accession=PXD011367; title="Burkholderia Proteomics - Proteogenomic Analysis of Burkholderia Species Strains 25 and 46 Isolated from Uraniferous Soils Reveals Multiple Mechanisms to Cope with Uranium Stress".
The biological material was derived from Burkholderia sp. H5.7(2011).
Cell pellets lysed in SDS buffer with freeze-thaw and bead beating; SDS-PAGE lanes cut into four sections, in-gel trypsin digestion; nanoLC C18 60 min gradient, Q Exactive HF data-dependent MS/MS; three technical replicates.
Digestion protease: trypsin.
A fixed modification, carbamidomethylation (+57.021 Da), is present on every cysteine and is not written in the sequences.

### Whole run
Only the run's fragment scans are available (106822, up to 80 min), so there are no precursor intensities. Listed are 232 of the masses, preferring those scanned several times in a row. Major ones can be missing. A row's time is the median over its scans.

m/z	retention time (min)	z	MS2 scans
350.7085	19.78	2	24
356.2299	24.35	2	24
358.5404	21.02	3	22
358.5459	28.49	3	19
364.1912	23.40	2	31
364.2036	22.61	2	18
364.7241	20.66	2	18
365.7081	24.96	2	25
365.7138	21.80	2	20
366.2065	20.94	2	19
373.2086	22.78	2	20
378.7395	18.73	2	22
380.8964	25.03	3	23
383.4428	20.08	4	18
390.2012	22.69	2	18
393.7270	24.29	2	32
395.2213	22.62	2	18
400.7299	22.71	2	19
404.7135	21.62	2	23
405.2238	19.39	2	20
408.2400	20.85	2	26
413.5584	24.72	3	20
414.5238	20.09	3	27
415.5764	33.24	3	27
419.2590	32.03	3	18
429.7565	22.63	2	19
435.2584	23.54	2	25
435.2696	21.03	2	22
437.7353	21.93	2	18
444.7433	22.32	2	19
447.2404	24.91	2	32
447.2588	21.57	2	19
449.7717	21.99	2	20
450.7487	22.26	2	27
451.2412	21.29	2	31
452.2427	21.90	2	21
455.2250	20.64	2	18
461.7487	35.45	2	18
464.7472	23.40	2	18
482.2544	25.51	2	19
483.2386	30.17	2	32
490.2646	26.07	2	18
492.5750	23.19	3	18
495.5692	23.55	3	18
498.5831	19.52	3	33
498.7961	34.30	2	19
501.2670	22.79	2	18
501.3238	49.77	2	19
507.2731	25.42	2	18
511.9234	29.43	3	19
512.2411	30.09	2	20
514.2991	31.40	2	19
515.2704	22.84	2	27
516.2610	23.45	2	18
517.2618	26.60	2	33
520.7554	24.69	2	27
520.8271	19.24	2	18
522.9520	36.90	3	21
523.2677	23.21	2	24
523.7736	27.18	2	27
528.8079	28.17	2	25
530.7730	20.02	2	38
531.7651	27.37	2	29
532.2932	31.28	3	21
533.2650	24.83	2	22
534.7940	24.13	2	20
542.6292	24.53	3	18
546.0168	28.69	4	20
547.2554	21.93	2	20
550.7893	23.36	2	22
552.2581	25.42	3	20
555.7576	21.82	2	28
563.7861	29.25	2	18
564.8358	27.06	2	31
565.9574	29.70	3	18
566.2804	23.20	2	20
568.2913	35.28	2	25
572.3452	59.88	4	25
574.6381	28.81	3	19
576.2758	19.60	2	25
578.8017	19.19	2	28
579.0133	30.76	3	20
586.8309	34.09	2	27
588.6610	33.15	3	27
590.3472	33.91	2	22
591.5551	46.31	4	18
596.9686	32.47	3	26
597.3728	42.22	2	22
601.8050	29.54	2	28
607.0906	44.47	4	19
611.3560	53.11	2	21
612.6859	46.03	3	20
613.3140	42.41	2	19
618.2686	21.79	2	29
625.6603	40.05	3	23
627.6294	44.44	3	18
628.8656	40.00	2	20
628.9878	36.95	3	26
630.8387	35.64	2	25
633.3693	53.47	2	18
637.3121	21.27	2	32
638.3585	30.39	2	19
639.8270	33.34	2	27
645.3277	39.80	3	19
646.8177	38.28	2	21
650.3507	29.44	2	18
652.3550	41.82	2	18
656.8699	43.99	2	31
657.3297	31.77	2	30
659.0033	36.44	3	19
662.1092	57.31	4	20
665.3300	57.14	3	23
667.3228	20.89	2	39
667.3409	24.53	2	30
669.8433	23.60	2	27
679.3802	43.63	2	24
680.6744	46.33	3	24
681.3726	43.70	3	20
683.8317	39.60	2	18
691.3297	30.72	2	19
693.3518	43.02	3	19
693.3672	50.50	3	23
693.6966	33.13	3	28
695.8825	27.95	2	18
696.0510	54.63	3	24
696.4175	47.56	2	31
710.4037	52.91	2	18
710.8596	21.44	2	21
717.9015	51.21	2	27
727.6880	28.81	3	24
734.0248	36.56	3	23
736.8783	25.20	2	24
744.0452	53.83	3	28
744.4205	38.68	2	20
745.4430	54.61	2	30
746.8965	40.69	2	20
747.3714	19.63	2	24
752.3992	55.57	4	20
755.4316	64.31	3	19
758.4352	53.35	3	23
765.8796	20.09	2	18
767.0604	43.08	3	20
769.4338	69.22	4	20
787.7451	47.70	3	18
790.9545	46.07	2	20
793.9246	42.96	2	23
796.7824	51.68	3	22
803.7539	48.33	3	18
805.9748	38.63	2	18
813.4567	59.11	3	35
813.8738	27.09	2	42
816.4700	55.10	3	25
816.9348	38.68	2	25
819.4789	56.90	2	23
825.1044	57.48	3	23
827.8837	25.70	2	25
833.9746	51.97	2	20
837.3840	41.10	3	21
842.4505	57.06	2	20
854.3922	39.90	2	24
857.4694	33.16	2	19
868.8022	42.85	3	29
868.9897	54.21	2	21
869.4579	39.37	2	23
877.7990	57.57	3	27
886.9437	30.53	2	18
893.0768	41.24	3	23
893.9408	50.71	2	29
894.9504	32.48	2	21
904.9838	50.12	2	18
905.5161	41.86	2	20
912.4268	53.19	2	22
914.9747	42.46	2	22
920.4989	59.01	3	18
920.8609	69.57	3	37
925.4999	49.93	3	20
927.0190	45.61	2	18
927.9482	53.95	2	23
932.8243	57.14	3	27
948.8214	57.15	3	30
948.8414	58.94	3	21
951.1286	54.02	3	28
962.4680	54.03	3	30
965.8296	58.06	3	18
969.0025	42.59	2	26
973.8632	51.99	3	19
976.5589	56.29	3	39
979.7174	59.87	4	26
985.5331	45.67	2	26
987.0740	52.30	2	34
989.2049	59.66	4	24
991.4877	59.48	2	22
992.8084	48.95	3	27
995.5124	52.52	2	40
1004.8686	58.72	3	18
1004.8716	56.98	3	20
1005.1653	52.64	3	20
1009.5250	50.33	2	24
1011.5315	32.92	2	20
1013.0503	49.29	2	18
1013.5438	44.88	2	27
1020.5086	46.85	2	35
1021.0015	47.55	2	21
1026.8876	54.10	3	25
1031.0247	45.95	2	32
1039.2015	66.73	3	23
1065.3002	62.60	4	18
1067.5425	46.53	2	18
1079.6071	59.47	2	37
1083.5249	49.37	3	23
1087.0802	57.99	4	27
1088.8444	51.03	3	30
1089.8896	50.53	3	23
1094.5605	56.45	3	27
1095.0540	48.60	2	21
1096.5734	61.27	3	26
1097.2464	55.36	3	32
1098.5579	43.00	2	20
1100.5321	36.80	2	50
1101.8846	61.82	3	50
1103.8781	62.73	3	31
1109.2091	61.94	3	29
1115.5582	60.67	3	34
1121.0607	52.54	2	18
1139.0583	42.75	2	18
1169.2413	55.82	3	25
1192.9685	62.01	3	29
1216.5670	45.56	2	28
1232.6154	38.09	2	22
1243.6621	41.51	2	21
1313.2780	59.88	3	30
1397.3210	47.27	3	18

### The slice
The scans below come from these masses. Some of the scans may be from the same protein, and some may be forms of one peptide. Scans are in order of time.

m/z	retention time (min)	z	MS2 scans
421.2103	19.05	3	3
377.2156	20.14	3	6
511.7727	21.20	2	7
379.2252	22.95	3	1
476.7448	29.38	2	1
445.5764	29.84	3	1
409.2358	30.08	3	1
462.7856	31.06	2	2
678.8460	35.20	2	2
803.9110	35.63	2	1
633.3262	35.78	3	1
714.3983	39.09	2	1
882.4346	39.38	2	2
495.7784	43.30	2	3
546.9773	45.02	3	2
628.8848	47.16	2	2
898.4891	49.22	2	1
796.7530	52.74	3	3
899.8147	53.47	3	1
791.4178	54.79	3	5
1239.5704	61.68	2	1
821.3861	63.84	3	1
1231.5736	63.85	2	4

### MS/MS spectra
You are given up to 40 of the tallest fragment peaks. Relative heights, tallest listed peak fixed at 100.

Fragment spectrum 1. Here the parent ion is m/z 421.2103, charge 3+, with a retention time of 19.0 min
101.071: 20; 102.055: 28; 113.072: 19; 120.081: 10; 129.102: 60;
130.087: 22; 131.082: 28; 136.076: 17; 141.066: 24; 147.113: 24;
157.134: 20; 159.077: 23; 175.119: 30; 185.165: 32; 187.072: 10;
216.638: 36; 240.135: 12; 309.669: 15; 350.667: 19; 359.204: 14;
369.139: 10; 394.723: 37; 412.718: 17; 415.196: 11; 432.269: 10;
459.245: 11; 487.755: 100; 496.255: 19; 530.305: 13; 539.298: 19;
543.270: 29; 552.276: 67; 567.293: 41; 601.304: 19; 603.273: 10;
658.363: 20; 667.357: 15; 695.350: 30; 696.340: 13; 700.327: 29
Possible identities: {"GTEGEAVADTRR": "99%"}
From: DNA-binding protein YbiB (DF015_31340, A0AB74CY03, Burkholderia ubonensis)
Assignments:
102.06,imm. E
131.08,a2
141.07,b2-H2O
159.08,b2
175.12,y1
187.07,int. EG
216.64,y3²⁺
309.67,y5²⁺
359.20,y6²⁺
394.72,y7²⁺
432.27,y3
459.25,y8²⁺
487.76,y9²⁺
543.27,y10-H2O²⁺
552.28,y10²⁺
601.30,y5-NH3

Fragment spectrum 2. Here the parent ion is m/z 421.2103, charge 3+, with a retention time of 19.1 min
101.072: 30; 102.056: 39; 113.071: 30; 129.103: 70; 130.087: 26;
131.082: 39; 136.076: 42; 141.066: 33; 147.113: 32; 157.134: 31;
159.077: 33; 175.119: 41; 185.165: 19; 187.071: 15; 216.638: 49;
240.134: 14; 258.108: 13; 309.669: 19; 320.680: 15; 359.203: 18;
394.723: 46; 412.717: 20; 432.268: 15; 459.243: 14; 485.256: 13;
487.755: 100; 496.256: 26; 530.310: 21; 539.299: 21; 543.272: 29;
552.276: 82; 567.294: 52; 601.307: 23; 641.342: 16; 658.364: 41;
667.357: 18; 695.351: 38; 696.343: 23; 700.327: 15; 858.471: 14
Same precursor as scan 1 and at about the same time. The peaks in common include scan 1's y3, y3²⁺, y5²⁺, y6²⁺, y7²⁺, y8²⁺, y9²⁺ and y10²⁺.
Possible identities: {"GTEGEAVADTRR": "99%"}
From: DNA-binding protein YbiB (DF015_31340, A0AB74CY03, Burkholderia ubonensis)
Assignments:
102.06,imm. E
131.08,a2
141.07,b2-H2O
159.08,b2
175.12,y1
187.07,int. EG
216.64,y3²⁺
258.11,int. GEA
309.67,y5²⁺
359.20,y6²⁺
394.72,y7²⁺
432.27,y3
459.24,y8²⁺
487.76,y9²⁺
543.27,y10-H2O²⁺
552.28,y10²⁺
601.31,y5-NH3

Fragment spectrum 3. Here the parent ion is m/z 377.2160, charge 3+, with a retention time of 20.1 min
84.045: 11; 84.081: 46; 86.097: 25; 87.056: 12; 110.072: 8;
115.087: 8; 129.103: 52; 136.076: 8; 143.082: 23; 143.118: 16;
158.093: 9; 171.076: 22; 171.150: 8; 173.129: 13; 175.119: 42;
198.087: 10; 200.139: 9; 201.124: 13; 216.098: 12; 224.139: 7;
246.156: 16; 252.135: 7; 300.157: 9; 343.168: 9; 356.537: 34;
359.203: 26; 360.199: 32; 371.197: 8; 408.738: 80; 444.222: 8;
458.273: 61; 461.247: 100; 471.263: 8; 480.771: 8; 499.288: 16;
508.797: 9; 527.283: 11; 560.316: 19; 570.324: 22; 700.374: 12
Possible identities: {"AKVEAAVTNAR": "98%"}
From: Methyladenine glycosylase family protein (DM43_5897, A0AA88Z9Z5, Burkholderia cepacia)
Assignments:
84.05,imm. E-H2O
84.08,imm. K-NH3
87.06,imm. N
158.09,y1-NH3
175.12,y1
200.14,b2
246.16,y2
300.16,int. VEA
360.20,y3
444.22,y4-NH3
461.25,y4
499.29,b5
560.32,y5
570.32,b6

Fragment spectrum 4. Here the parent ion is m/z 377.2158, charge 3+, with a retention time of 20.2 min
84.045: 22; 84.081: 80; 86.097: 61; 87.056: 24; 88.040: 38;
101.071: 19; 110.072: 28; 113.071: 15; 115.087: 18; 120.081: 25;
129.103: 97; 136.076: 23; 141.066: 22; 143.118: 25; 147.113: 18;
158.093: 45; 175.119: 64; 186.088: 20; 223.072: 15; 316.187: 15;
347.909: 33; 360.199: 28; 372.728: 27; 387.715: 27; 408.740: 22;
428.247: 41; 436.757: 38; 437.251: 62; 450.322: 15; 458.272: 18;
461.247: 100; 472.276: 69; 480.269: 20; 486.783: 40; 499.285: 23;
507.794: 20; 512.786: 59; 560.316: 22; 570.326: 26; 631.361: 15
Same precursor as scan 3 and at about the same time. The peaks in common include scan 3's b5, b6, y1, y3, y4 and y5.
Possible identities: {"AKVEAAVTNAR": "99%"}
From: Methyladenine glycosylase family protein (DM43_5897, A0AA88Z9Z5, Burkholderia cepacia)
Assignments:
84.05,imm. E-H2O
84.08,imm. K-NH3
87.06,imm. N
158.09,y1-NH3
175.12,y1
360.20,y3
428.25,b4
461.25,y4
499.29,b5
560.32,y5
570.33,b6

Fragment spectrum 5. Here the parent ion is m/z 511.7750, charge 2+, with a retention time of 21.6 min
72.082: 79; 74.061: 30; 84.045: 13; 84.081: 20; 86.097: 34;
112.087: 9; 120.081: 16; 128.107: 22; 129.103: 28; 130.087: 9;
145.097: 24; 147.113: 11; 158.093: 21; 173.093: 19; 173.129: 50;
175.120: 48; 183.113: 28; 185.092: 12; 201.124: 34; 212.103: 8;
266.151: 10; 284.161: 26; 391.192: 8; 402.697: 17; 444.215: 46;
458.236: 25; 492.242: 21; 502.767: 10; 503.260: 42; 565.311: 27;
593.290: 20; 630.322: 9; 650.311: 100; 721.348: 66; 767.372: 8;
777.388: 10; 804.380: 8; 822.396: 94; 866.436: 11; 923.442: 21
Possible identities: {"RVSDATFAR": "99%"}
From: 4-carboxymuconolactone decarboxylase (WJ53_26665, A0AB73G8Z7, Burkholderia ubonensis)
Assignments:
72.08,imm. V
74.06,imm. T
112.09,imm. R-NH3
120.08,imm. F
158.09,y1-NH3
175.12,y1
458.24,b4
502.77,precursor-H2O²⁺
503.26,precursor-NH3²⁺
565.31,y5
630.32,b6
767.37,y7
777.39,b7
866.44,y8

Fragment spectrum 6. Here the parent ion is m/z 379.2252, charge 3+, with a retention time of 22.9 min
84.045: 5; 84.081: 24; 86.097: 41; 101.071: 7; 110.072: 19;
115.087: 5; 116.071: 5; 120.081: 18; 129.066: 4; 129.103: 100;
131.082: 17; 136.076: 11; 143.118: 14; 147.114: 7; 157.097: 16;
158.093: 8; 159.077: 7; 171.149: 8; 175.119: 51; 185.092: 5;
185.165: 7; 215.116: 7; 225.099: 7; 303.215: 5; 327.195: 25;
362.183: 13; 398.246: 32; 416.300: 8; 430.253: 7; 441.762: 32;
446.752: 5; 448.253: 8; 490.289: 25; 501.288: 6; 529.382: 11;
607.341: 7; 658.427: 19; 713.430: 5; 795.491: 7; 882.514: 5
Possible identities: {"GVPSHELLKR": "99%"}
From: ABC transporter family protein (DM43_5316, A0AA89CIA0, Burkholderia cepacia)
Assignments:
84.05,imm. E-H2O
84.08,imm. K-NH3
86.10,imm. L/I
110.07,imm. H
129.10,a2
157.10,b2
158.09,y1-NH3
175.12,y1
185.09,int. PS
225.10,int. SH
303.22,y2
327.20,y8³⁺
398.25,y6²⁺
416.30,y3
441.76,y7²⁺
490.29,y8²⁺
529.38,y4
658.43,y5
795.49,y6
882.51,y7

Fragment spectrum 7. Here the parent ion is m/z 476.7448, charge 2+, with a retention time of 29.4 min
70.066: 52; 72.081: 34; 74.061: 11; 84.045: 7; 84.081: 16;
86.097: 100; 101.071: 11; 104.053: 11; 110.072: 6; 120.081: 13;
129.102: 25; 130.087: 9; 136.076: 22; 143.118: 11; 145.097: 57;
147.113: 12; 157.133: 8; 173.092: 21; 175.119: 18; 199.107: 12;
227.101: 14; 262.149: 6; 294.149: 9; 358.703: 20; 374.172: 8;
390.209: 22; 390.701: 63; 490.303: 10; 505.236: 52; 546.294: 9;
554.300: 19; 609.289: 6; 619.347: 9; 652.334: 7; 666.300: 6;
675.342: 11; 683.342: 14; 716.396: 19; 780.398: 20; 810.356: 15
Possible identities: {"TAPEFLM[+15.9949]K": "99%"}
From: Transcription termination/antitermination protein NusA (nusA, A0A2S8IBX2, Burkholderia cepacia)
Assignments:
70.07,imm. P
74.06,a1
84.05,imm. E-H2O
84.08,imm. K-NH3
86.10,imm. L/I
104.05,imm. M
120.08,imm. F
129.10,y1-H2O
130.09,y1-NH3
145.10,a2
147.11,y1
173.09,b2
199.11,int. PE-CO
227.10,int. PE
294.15,y2
358.70,y6-CH4SO²⁺
374.17,int. PEF
390.21,y3-NH3
390.70,y6²⁺
490.30,y4-CH4SO
554.30,y4
619.35,y5-CH4SO
683.34,y5
716.40,y6-CH4SO
780.40,y6
Another precursor seems to contribute: SRFSMGSGIDQSR [z=3] - y1 175.12, y2 262.15, y4 505.24, b6 666.30, y6 675.34, b8 810.36

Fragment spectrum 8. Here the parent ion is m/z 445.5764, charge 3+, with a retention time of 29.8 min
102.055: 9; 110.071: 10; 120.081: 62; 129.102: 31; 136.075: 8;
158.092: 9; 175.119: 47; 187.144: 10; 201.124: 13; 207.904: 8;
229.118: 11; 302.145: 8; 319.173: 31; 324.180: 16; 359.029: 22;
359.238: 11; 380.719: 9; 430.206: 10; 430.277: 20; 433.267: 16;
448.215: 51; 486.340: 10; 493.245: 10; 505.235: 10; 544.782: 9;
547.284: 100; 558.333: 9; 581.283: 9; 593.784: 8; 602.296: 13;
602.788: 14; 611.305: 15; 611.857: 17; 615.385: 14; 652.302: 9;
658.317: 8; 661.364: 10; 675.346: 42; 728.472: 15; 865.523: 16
Possible identities: {"LDKGNFIVESGR": "99%"}
From: Transcription termination/antitermination protein NusA (nusA, A0A2S8IBX2, Burkholderia cepacia)
Assignments:
102.06,imm. E
120.08,imm. F
158.09,y1-NH3
175.12,y1
201.12,a2
229.12,b2
302.15,y3-NH3
319.17,y3
430.21,y4-H2O
448.22,y4
547.28,y5
658.32,b6-NH3
675.35,b6

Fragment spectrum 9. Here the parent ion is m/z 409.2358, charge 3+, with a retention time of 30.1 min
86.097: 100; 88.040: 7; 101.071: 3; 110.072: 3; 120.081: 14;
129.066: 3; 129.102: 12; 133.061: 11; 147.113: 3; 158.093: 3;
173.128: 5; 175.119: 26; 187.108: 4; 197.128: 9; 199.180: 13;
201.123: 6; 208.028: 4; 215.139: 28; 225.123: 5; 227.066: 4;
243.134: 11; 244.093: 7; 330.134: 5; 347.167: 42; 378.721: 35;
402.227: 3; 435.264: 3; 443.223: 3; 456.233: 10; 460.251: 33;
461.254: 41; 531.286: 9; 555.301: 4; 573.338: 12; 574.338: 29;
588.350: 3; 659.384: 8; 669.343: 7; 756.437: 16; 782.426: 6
Possible identities: {"DQLIPKENLR": "99%"}
From: Transcription termination/antitermination protein NusA (nusA, A0A2S8IBX2, Burkholderia cepacia)
Assignments:
86.10,imm. L/I
88.04,a1
101.07,imm. Q
158.09,y1-NH3
175.12,y1
227.07,b2-NH3
244.09,b2
378.72,y6²⁺
435.26,y7²⁺
531.29,y4
659.38,y5
756.44,y6
Another precursor seems to contribute: IDDVLNVSGHR [z=3] - y4 456.23, y5 555.30, y6 669.34, y7 782.43

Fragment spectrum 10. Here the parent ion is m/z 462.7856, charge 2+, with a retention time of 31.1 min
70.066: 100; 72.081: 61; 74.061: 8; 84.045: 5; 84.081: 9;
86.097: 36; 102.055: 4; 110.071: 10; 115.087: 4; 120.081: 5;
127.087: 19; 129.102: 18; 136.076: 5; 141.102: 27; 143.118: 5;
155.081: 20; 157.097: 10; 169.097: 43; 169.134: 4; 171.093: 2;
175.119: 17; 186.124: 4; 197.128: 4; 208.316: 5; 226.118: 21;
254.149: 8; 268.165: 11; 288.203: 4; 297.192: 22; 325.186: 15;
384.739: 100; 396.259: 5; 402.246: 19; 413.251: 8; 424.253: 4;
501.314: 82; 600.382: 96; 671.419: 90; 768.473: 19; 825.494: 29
Possible identities: {"VGPAVVNIR": "99%"}
From: Probable periplasmic serine endoprotease DegP-like (WJ35_06480, A0A1B4LC48, Burkholderia ubonensis)
Assignments:
70.07,imm. P
72.08,imm. V
86.10,imm. L/I
127.09,int. GP-CO
129.10,a2
141.10,int. PA-CO
155.08,int. GP
157.10,b2
169.10,int. PA
175.12,y1
226.12,int. GPA
254.15,b3
268.17,int. PAV
288.20,y2
297.19,a4
325.19,b4
384.74,y7²⁺
396.26,a5
402.25,y3
413.25,y8²⁺
424.25,b5
501.31,y4
600.38,y5
671.42,y6
768.47,y7
825.49,y8

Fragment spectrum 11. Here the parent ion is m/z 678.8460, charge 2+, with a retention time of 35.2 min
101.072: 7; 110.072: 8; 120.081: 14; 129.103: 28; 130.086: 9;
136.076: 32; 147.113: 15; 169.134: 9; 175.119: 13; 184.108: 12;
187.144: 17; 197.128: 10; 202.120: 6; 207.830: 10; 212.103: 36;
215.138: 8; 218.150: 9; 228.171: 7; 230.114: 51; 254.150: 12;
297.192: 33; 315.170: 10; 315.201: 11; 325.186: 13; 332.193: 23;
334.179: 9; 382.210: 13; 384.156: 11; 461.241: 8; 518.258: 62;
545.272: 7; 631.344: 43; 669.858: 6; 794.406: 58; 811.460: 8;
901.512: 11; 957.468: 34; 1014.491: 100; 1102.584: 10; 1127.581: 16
Possible identities: {"AGTLGYYIGENAK": "99%"}
From: SAM-dependent methyltransferase (VL15_26400, A0A0J5WDZ7, Burkholderia cepacia)
Assignments:
101.07,a2
129.10,y1-H2O
130.09,y1-NH3
136.08,imm. Y
147.11,y1
187.14,int. TL-CO
197.13,int. TL-H2O
202.12,a3
212.10,b3-H2O
215.14,int. TL
218.15,y2
230.11,b3
315.17,y3-NH3
325.19,b4-H2O
332.19,y3
334.18,int. LGY
382.21,b5-H2O
384.16,int. GYY
518.26,y5
545.27,b6-H2O
631.34,y6
794.41,y7
957.47,y8
1014.49,y9
1127.58,y10

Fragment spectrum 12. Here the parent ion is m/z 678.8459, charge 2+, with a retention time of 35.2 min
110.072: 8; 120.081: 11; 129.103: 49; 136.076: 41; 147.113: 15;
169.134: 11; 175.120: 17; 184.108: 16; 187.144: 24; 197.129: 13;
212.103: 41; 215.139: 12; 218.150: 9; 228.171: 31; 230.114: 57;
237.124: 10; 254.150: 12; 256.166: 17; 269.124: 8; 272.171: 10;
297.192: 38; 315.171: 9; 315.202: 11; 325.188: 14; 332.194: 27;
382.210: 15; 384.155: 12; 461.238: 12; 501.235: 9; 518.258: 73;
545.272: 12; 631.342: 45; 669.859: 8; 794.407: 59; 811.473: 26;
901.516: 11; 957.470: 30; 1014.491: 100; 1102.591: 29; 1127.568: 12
The same precursor as scan 11 and at about the same time. Recurring here: that scan's y2, y3, y5, y6, y7, y8, y9 and y10.
Possible identities: {"AGTLGYYIGENAK": "99%"}
From: SAM-dependent methyltransferase (VL15_26400, A0A0J5WDZ7, Burkholderia cepacia)
Assignments:
129.10,y1-H2O
136.08,imm. Y
147.11,y1
187.14,int. TL-CO
197.13,int. TL-H2O
212.10,b3-H2O
215.14,int. TL
218.15,y2
230.11,b3
315.17,y3-NH3
325.19,b4-H2O
332.19,y3
382.21,b5-H2O
384.16,int. GYY
461.24,y4
501.24,y5-NH3
518.26,y5
545.27,b6-H2O
631.34,y6
794.41,y7
957.47,y8
1014.49,y9
1127.57,y10

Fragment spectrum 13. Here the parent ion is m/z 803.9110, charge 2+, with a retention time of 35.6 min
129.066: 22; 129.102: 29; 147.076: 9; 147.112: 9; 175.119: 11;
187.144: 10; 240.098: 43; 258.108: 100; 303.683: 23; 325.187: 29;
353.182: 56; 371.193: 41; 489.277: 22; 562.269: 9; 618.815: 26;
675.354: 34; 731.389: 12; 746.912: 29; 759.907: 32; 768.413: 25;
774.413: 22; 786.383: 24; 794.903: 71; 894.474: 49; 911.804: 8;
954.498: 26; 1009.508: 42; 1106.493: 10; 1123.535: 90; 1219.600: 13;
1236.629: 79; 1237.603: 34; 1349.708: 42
Possible identities: {"EQILNDYLERGEK": "99%"}
From: Transcription termination/antitermination protein NusA (nusA, A0A2S8IBX2, Burkholderia cepacia)
Assignments:
129.10,y1-H2O
147.11,y1
240.10,b2-H2O
258.11,b2
353.18,b3-H2O
371.19,b3
489.28,y4
562.27,y9²⁺
618.82,y10²⁺
675.35,y11²⁺
794.90,precursor-H2O²⁺
894.47,y7
1009.51,y8
1106.49,y9-NH3
1123.54,y9
1219.60,y10-NH3
1236.63,y10
1349.71,y11

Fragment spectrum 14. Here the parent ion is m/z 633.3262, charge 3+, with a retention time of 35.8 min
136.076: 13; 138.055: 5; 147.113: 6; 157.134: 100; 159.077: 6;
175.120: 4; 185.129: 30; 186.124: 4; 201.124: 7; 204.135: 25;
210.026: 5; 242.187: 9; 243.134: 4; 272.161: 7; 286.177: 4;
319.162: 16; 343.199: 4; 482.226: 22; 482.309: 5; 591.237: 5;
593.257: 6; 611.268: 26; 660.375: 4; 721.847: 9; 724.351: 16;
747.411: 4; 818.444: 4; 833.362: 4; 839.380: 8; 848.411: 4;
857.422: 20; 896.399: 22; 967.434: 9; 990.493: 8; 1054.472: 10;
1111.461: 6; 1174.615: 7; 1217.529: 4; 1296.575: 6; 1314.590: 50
Possible identities: {"AITGLKPYSAGDIEYDGK": "99%"}
From: ABC transporter family protein (DM43_5316, A0AA89CIA0, Burkholderia cepacia)
Assignments:
136.08,imm. Y
147.11,y1
157.13,a2
159.08,int. TG
185.13,b2
186.12,y2-H2O
204.14,y2
242.19,int. LK
243.13,int. IE
272.16,int. ITG
286.18,b3
319.16,y3
343.20,b4
482.23,y4
593.26,y5-H2O
611.27,y5
721.85,y13²⁺
724.35,y6
839.38,y7
848.41,y16-H2O²⁺
857.42,y16²⁺
896.40,y8
967.43,y9
1054.47,y10
1174.62,b12
1217.53,y11
1296.58,y12-H2O
1314.59,y12

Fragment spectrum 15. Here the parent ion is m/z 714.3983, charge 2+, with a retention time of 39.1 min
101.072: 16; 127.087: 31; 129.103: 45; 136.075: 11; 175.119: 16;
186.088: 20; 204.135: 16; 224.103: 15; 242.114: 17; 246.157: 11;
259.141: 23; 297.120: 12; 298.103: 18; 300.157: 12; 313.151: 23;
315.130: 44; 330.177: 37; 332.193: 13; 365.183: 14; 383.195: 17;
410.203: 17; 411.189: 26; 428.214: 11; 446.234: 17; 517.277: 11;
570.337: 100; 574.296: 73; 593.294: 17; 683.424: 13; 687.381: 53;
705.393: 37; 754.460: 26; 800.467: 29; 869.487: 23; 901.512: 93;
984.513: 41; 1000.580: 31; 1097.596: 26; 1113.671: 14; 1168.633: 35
Possible identities: {"QGELVTLIGANGAGK": "99%"}
From: ABC transporter family protein (DM43_5316, A0AA89CIA0, Burkholderia cepacia)
Assignments:
101.07,a1
129.10,y1-H2O
186.09,b2
204.14,y2
297.12,b3-H2O
298.10,b3-NH3
300.16,int. GEL
315.13,b3
332.19,y4
410.20,b4-H2O
411.19,b4-NH3
428.21,b4
446.23,y5
517.28,y6
574.30,y7
687.38,y8
705.39,precursor-H2O²⁺
800.47,y9
901.51,y10
1000.58,y11
1113.67,y12

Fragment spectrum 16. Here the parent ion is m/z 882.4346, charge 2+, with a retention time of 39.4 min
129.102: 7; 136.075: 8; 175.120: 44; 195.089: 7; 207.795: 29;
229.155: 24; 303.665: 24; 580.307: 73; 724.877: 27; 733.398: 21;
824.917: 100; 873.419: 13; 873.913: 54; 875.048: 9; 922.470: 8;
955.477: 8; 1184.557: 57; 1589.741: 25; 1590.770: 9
Possible identities: {"DAEREQILNDYLER": "90%"}
From: Transcription termination/antitermination protein NusA (nusA, A0A2S8IBX2, Burkholderia cepacia)
Assignments:
136.08,imm. Y
175.12,y1
580.31,y4
724.88,y11²⁺
824.92,y13²⁺
873.42,precursor-H2O²⁺
873.91,precursor-NH3²⁺
922.47,y7
955.48,b8
1184.56,b10
1589.74,b13

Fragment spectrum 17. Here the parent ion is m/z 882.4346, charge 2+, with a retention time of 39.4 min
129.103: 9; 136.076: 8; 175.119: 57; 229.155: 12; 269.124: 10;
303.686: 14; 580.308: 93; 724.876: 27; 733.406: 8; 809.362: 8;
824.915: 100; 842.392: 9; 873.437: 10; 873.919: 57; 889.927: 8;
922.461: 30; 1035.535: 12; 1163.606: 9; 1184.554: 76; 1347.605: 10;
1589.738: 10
Same precursor as scan 16 and at about the same time. The peaks in common include scan 16's b10, b13, y1, y4, y7, y11²⁺ and y13²⁺.
Possible identities: {"DAEREQILNDYLER": "99%"}
From: Transcription termination/antitermination protein NusA (nusA, A0A2S8IBX2, Burkholderia cepacia)
Assignments:
136.08,imm. Y
175.12,y1
580.31,y4
724.88,y11²⁺
824.92,y13²⁺
842.39,b7
873.92,precursor-NH3²⁺
922.46,y7
1035.54,y8
1163.61,y9
1184.55,b10
1347.61,b11
1589.74,b13

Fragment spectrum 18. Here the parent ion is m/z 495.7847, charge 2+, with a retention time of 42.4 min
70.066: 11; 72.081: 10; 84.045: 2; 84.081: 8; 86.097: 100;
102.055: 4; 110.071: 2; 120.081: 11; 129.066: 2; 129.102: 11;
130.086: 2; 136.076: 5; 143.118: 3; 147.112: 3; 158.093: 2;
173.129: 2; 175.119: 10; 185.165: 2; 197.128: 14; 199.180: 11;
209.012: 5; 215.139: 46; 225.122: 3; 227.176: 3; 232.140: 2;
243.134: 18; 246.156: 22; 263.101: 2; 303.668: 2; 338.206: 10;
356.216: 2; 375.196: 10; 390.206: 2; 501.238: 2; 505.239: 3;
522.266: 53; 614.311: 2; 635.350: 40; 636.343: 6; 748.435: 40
Possible identities: {"EILLFEAR": "99%"}
From: Transcription termination/antitermination protein NusA (nusA, A0A2S8IBX2, Burkholderia cepacia)
Assignments:
84.05,imm. E-H2O
86.10,imm. L/I
102.06,a1
120.08,imm. F
158.09,y1-NH3
175.12,y1
199.18,int. IL-CO
215.14,a2
225.12,b2-H2O
227.18,int. IL
243.13,b2
246.16,y2
338.21,b3-H2O
356.22,b3
375.20,y3
505.24,y4-NH3
522.27,y4
635.35,y5
748.44,y6

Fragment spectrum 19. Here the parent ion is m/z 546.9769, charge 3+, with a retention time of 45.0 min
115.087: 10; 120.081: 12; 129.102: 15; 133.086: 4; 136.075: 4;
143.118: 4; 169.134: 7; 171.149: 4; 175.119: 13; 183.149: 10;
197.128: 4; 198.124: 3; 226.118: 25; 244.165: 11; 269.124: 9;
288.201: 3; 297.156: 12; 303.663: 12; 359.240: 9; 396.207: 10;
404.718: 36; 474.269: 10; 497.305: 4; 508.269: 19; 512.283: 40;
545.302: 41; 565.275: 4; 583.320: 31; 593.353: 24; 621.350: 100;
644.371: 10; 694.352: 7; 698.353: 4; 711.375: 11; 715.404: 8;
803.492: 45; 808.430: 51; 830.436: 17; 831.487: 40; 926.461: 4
Possible identities: {"RFFGIPLPQAPGNPK": "99%"}
From: Probable periplasmic serine endoprotease DegP-like (WJ35_06480, A0A1B4LC48, Burkholderia ubonensis)
Assignments:
120.08,imm. F
129.10,y1-H2O
198.12,int. PQ-CO
226.12,int. PQ
244.17,y2
269.12,int. PGN
297.16,int. PQA
396.21,y8-NH3²⁺
404.72,y8²⁺
508.27,b4
512.28,y5
565.28,int. PQAPGN
583.32,y6
593.35,a5
621.35,b5
694.35,y7-NH3
711.38,y7
803.49,a7
808.43,y8
831.49,b7
Another precursor seems to contribute: VVGQNEAIDAVADAIR [z=3] - y1 175.12, y2 288.20, y3 359.24, y4 474.27, y5 545.30, y6 644.37, y8 830.44, b9 926.46

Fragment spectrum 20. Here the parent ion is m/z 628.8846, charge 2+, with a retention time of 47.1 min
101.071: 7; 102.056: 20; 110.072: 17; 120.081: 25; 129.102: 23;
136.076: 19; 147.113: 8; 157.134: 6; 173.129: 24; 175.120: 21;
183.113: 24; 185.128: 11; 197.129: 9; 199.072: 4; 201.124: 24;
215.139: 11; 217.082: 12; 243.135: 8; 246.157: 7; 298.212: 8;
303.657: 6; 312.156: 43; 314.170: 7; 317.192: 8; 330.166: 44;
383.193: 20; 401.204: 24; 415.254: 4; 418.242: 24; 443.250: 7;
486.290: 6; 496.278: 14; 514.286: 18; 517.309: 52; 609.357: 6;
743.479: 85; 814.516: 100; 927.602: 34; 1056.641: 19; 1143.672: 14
Possible identities: {"LSELAILVTAAR": "99%"}
From: 4-carboxymuconolactone decarboxylase (WJ53_26665, A0AB73G8Z7, Burkholderia ubonensis)
Assignments:
102.06,imm. E
157.13,int. LA-CO
173.13,a2
175.12,y1
183.11,b2-H2O
185.13,int. LA
199.07,int. SE-H2O
201.12,b2
215.14,int. EL-CO
217.08,int. SE
243.14,int. EL
246.16,y2
298.21,int. LAI
312.16,b3-H2O
314.17,int. ELA
317.19,y3
330.17,b3
401.20,int. SELA
415.25,a4
418.24,y4
443.25,b4
486.29,a5
496.28,b5-H2O
514.29,b5
517.31,y5
609.36,b6-H2O
743.48,y7
814.52,y8
927.60,y9
1056.64,y10
1143.67,y11

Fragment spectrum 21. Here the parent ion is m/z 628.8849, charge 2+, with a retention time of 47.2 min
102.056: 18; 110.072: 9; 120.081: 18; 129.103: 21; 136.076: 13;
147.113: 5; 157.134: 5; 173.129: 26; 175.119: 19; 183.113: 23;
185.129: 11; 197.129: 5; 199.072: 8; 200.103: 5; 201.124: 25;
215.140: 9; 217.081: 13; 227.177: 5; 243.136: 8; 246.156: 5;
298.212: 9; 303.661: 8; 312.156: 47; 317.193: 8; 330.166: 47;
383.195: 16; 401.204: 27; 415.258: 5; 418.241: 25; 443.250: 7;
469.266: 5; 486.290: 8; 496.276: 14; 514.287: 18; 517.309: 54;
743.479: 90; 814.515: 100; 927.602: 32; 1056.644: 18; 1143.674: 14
Same precursor as scan 20 and at about the same time. Shared peaks include that scan's y3, y4, y5, y7, y8, y9, y10 and y11.
Possible identities: {"LSELAILVTAAR": "99%"}
From: 4-carboxymuconolactone decarboxylase (WJ53_26665, A0AB73G8Z7, Burkholderia ubonensis)
Assignments:
102.06,imm. E
157.13,int. LA-CO
173.13,a2
175.12,y1
183.11,b2-H2O
185.13,int. LA
199.07,int. SE-H2O
201.12,b2
215.14,int. EL-CO
217.08,int. SE
227.18,int. IL
243.14,int. EL
246.16,y2
298.21,int. LAI
312.16,b3-H2O
317.19,y3
330.17,b3
401.20,int. SELA
415.26,a4
418.24,y4
443.25,b4
486.29,a5
496.28,b5-H2O
514.29,b5
517.31,y5
743.48,y7
814.52,y8
927.60,y9
1056.64,y10
1143.67,y11

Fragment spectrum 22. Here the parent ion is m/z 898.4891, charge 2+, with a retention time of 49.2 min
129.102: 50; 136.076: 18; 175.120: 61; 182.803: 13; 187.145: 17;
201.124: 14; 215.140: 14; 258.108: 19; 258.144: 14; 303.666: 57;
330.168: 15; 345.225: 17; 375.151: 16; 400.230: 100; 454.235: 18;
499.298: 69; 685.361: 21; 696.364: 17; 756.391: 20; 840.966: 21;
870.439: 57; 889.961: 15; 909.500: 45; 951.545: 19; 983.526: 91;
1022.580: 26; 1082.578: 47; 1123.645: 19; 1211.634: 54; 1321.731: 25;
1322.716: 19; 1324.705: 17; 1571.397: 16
Possible identities: {"TIDEALAVLNAADVPAGR": "90%"}
From: CoA-transferase III family protein (DM43_3785, A0AA89CJA6, Burkholderia cepacia)
Assignments:
175.12,y1
187.15,a2
215.14,b2
258.11,int. AAD
330.17,b3
400.23,y4
499.30,y5
685.36,y7
696.36,b7-H2O
756.39,y8
870.44,y9
889.96,precursor-NH3²⁺
983.53,y10
1082.58,y11

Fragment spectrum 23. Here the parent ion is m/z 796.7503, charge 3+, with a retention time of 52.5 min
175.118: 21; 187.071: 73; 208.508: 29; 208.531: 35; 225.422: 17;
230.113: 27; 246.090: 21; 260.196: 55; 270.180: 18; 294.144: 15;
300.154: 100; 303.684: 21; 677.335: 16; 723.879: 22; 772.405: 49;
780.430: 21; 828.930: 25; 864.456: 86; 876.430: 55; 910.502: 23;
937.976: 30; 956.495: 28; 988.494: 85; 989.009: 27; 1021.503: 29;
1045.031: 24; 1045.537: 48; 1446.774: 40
Possible identities: {"DALLTM[+15.9949]AIANEEKVENAALDLK": "90%"}
From: Transcription termination/antitermination protein NusA (nusA, A0A2S8IBX2, Burkholderia cepacia)
Assignments:
187.07,b2
260.20,y2
300.15,b3
772.41,y14²⁺
828.93,y15²⁺
864.46,y16²⁺
937.98,y17²⁺
956.50,y18-CH4SO²⁺
988.49,y18²⁺
1045.03,y19²⁺
1045.54,y19²⁺ isotope

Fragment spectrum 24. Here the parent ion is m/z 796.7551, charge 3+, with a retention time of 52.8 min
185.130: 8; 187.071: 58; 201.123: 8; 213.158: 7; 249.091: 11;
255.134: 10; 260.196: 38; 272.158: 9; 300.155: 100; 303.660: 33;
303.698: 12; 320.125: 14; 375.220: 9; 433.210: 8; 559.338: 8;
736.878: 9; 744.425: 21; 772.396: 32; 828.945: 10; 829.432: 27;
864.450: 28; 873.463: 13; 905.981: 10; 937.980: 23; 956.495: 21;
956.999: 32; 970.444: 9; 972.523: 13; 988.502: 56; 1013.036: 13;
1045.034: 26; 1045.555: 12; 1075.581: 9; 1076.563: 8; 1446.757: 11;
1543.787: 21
Same precursor as scan 23 and at about the same time. The peaks in common include scan 23's b3, y2, y14²⁺, y15²⁺, y16²⁺, y17²⁺, y18²⁺ and y19²⁺.
Possible identities: {"DALLTM[+15.9949]AIANEEKVENAALDLK": "99%"}
From: Transcription termination/antitermination protein NusA (nusA, A0A2S8IBX2, Burkholderia cepacia)
Assignments:
187.07,b2
249.09,int. TM[+15.9949]
260.20,y2
272.16,a3
300.16,b3
320.13,int. TM[+15.9949]A
375.22,y3
433.21,int. LTM[+15.9949]A
559.34,y5
736.88,y13²⁺
744.43,y7
772.40,y14²⁺
828.95,y15²⁺
864.45,y16²⁺
873.46,y8
905.98,y17-CH4SO²⁺
937.98,y17²⁺
956.50,y18-CH4SO²⁺
957.00,y18-CH4SO²⁺ isotope
972.52,y9
988.50,y18²⁺
1013.04,y19-CH4SO²⁺
1045.03,y19²⁺
1543.79,y14

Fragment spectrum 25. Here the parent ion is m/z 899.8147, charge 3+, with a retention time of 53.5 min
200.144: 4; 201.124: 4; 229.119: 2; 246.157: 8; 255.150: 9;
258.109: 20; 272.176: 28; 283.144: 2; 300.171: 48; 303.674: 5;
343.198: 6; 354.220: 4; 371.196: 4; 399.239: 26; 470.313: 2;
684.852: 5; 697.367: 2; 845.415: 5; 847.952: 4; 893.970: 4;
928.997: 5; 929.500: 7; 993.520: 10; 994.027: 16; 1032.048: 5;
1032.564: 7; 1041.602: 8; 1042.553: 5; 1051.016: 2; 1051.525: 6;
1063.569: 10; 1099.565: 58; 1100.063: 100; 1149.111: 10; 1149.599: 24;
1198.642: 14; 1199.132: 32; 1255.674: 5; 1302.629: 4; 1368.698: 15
Possible identities: {"WLVVPDEAGLQEPDREILLFEAR selected as M+2": "55%", "WLVVPDEAGLQ[+0.9840]EPDREILLFEAR selected as M+1": "35%"}
The extra dalton could be deamidation or an isotope peak.
From: Transcription termination/antitermination protein NusA (nusA, A0A2S8IBX2, Burkholderia cepacia)
Assignments (best match):
246.16,y2
258.11,int. EAG
272.18,a2
300.17,b2
371.20,int. LQE
399.24,b3
929.00,y16²⁺
929.50,y16²⁺ isotope
993.52,y17²⁺
994.03,y17²⁺ isotope
1099.57,y19²⁺
1100.06,y19²⁺ isotope
1149.11,y20²⁺
1198.64,y21²⁺

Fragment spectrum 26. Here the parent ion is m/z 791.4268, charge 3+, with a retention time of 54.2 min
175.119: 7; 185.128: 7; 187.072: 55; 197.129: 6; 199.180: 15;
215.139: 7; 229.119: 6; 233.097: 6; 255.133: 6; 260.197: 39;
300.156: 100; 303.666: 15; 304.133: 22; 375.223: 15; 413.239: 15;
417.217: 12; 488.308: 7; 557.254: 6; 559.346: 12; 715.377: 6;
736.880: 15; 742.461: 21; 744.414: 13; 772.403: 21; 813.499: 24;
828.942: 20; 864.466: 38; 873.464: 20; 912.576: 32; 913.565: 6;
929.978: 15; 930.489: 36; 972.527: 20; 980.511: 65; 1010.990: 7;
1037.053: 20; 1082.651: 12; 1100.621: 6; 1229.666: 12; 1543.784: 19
Relative to scan 23, this peptide measures about 15.97 Da lighter. The peaks in common include scan 23's b2, b3, y2, y14²⁺, y15²⁺ and y16²⁺. Moved by the same mass, divided by the ion's charge: scan 23's y17²⁺ to 929.98, y18²⁺ to 980.51, y19²⁺ to 1037.05.
Possible identities: {"DALLTMAIANEEKVENAALDLK": "90%"}
From: Transcription termination/antitermination protein NusA (nusA, A0A2S8IBX2, Burkholderia cepacia)
Assignments:
185.13,int. AL
187.07,b2
197.13,int. LT-H2O
215.14,int. LT
229.12,int. VE
233.10,int. TM
260.20,y2
300.16,b3
304.13,int. TMA
375.22,y3
413.24,b4
417.22,int. LTMA
488.31,y4
559.35,y5
736.88,y13²⁺
744.41,y7
772.40,y14²⁺
828.94,y15²⁺
864.47,y16²⁺
873.46,y8
929.98,y17²⁺
972.53,y9
980.51,y18²⁺
1037.05,y19²⁺
1100.62,y10
1229.67,y11
1543.78,y14

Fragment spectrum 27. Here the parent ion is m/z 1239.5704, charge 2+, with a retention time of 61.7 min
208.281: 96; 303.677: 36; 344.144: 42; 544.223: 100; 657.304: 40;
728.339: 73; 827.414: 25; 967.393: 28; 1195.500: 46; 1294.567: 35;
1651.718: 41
Possible identities: {"DDLAELAVDELVDLTGM[+15.9949]EEDAAK": "90%"}
From: Transcription termination/antitermination protein NusA (nusA, A0A2S8IBX2, Burkholderia cepacia)
Assignments:
344.14,b3
544.22,b5
657.30,b6
728.34,b7
827.41,b8
967.39,y9
1195.50,y11
1294.57,y12
1651.72,y15

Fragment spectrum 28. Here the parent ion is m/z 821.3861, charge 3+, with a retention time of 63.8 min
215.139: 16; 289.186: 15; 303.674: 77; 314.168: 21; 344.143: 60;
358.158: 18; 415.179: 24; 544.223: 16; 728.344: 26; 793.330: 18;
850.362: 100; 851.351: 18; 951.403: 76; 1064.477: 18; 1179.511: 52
Against scan 27, the neutral mass is about 15.99 Da lighter. The peaks in common include scan 27's b3, b5 and b7. Moved by the same mass: scan 27's y9 to 951.40, y11 to 1179.51.
Possible identities: {"DDLAELAVDELVDLTGMEEDAAK": "90%"}
From: Transcription termination/antitermination protein NusA (nusA, A0A2S8IBX2, Burkholderia cepacia)
Assignments:
215.14,int. LT
289.19,y3
314.17,int. LAE
344.14,b3
358.16,int. DEL
415.18,b4
544.22,b5
728.34,b7
793.33,y7
850.36,y8
951.40,y9
1064.48,y10
1179.51,y11

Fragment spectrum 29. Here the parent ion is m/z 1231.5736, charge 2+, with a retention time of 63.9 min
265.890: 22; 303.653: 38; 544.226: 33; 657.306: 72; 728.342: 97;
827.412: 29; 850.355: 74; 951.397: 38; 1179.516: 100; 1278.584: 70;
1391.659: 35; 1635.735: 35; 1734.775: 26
Same neutral mass as scan 28, in a different charge state and at about the same time. Recurring here: that scan's b5, b7, y8, y9 and y11.
Possible identities: {"DDLAELAVDELVDLTGMEEDAAK": "90%"}
From: Transcription termination/antitermination protein NusA (nusA, A0A2S8IBX2, Burkholderia cepacia)
Assignments:
544.23,b5
657.31,b6
728.34,b7
827.41,b8
850.36,y8
951.40,y9
1179.52,y11
1278.58,y12
1391.66,y13
1635.74,y15

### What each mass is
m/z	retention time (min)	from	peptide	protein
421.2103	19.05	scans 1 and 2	GTEGEAVADTRR	DNA-binding protein YbiB (A0AB74CY03)
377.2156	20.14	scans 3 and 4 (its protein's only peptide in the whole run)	AKVEAAVTNAR	Methyladenine glycosylase family protein (A0AA88Z9Z5) (rests on one peptide)
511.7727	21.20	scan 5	RVSDATFAR	4-carboxymuconolactone decarboxylase (A0AB73G8Z7)
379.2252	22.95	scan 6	GVPSHELLKR	ABC transporter family protein (A0AA89CIA0)
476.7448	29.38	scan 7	TAPEFLM[+15.9949]K	nusA
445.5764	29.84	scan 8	LDKGNFIVESGR	nusA
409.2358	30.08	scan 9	DQLIPKENLR	nusA
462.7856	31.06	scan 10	VGPAVVNIR	Probable periplasmic serine endoprotease DegP-like (A0A1B4LC48)
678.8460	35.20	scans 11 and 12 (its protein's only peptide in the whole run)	AGTLGYYIGENAK	SAM-dependent methyltransferase (A0A0J5WDZ7) (rests on one peptide)
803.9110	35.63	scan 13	EQILNDYLERGEK	nusA
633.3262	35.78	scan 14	AITGLKPYSAGDIEYDGK	ABC transporter family protein (A0AA89CIA0)
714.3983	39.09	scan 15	QGELVTLIGANGAGK	ABC transporter family protein (A0AA89CIA0)
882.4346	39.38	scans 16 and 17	DAEREQILNDYLER	nusA
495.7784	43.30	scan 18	EILLFEAR	nusA
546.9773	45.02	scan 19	RFFGIPLPQAPGNPK	Probable periplasmic serine endoprotease DegP-like (A0A1B4LC48)
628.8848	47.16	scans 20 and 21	LSELAILVTAAR	4-carboxymuconolactone decarboxylase (A0AB73G8Z7)
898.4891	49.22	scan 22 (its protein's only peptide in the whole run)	TIDEALAVLNAADVPAGR	CoA-transferase III family protein (A0AA89CJA6) (rests on one peptide)
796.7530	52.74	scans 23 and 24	DALLTM[+15.9949]AIANEEKVENAALDLK	nusA
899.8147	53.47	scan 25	WLVVPDEAGLQEPDREILLFEAR selected as M+2 (uncertain)	nusA
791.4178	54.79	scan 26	DALLTMAIANEEKVENAALDLK	nusA
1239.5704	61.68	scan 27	DDLAELAVDELVDLTGM[+15.9949]EEDAAK	nusA
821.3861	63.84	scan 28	DDLAELAVDELVDLTGMEEDAAK	nusA
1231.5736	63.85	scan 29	DDLAELAVDELVDLTGMEEDAAK	nusA

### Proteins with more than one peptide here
- Scans 5, 20 and 21: 2 peptides of 4-carboxymuconolactone decarboxylase (WJ53_26665, A0AB73G8Z7, Burkholderia ubonensis). These scans cover residues 66-77 and 132-140 of its 184 residues.
- Scans 6, 14 and 15: 3 peptides of ABC transporter family protein (DM43_5316, A0AA89CIA0, Burkholderia cepacia). These scans cover residues 30-44, 50-67 and 71-80 of its 238 residues.
- Scans 7, 8, 9, 13, 16, 17, 18, 23, 24, 25, 26, 27, 28 and 29: 9 peptides of Transcription termination/antitermination protein NusA (nusA, A0A2S8IBX2, Burkholderia cepacia). These scans cover residues 62-84, 123-139, 148-159, 167-176, 202-209, 414-435 and 457-479 of its 491 residues.
- Scans 10 and 19: 2 peptides of Probable periplasmic serine endoprotease DegP-like (WJ35_06480, A0A1B4LC48, Burkholderia ubonensis). These scans cover residues 46-54 and 83-97 of its 491 residues.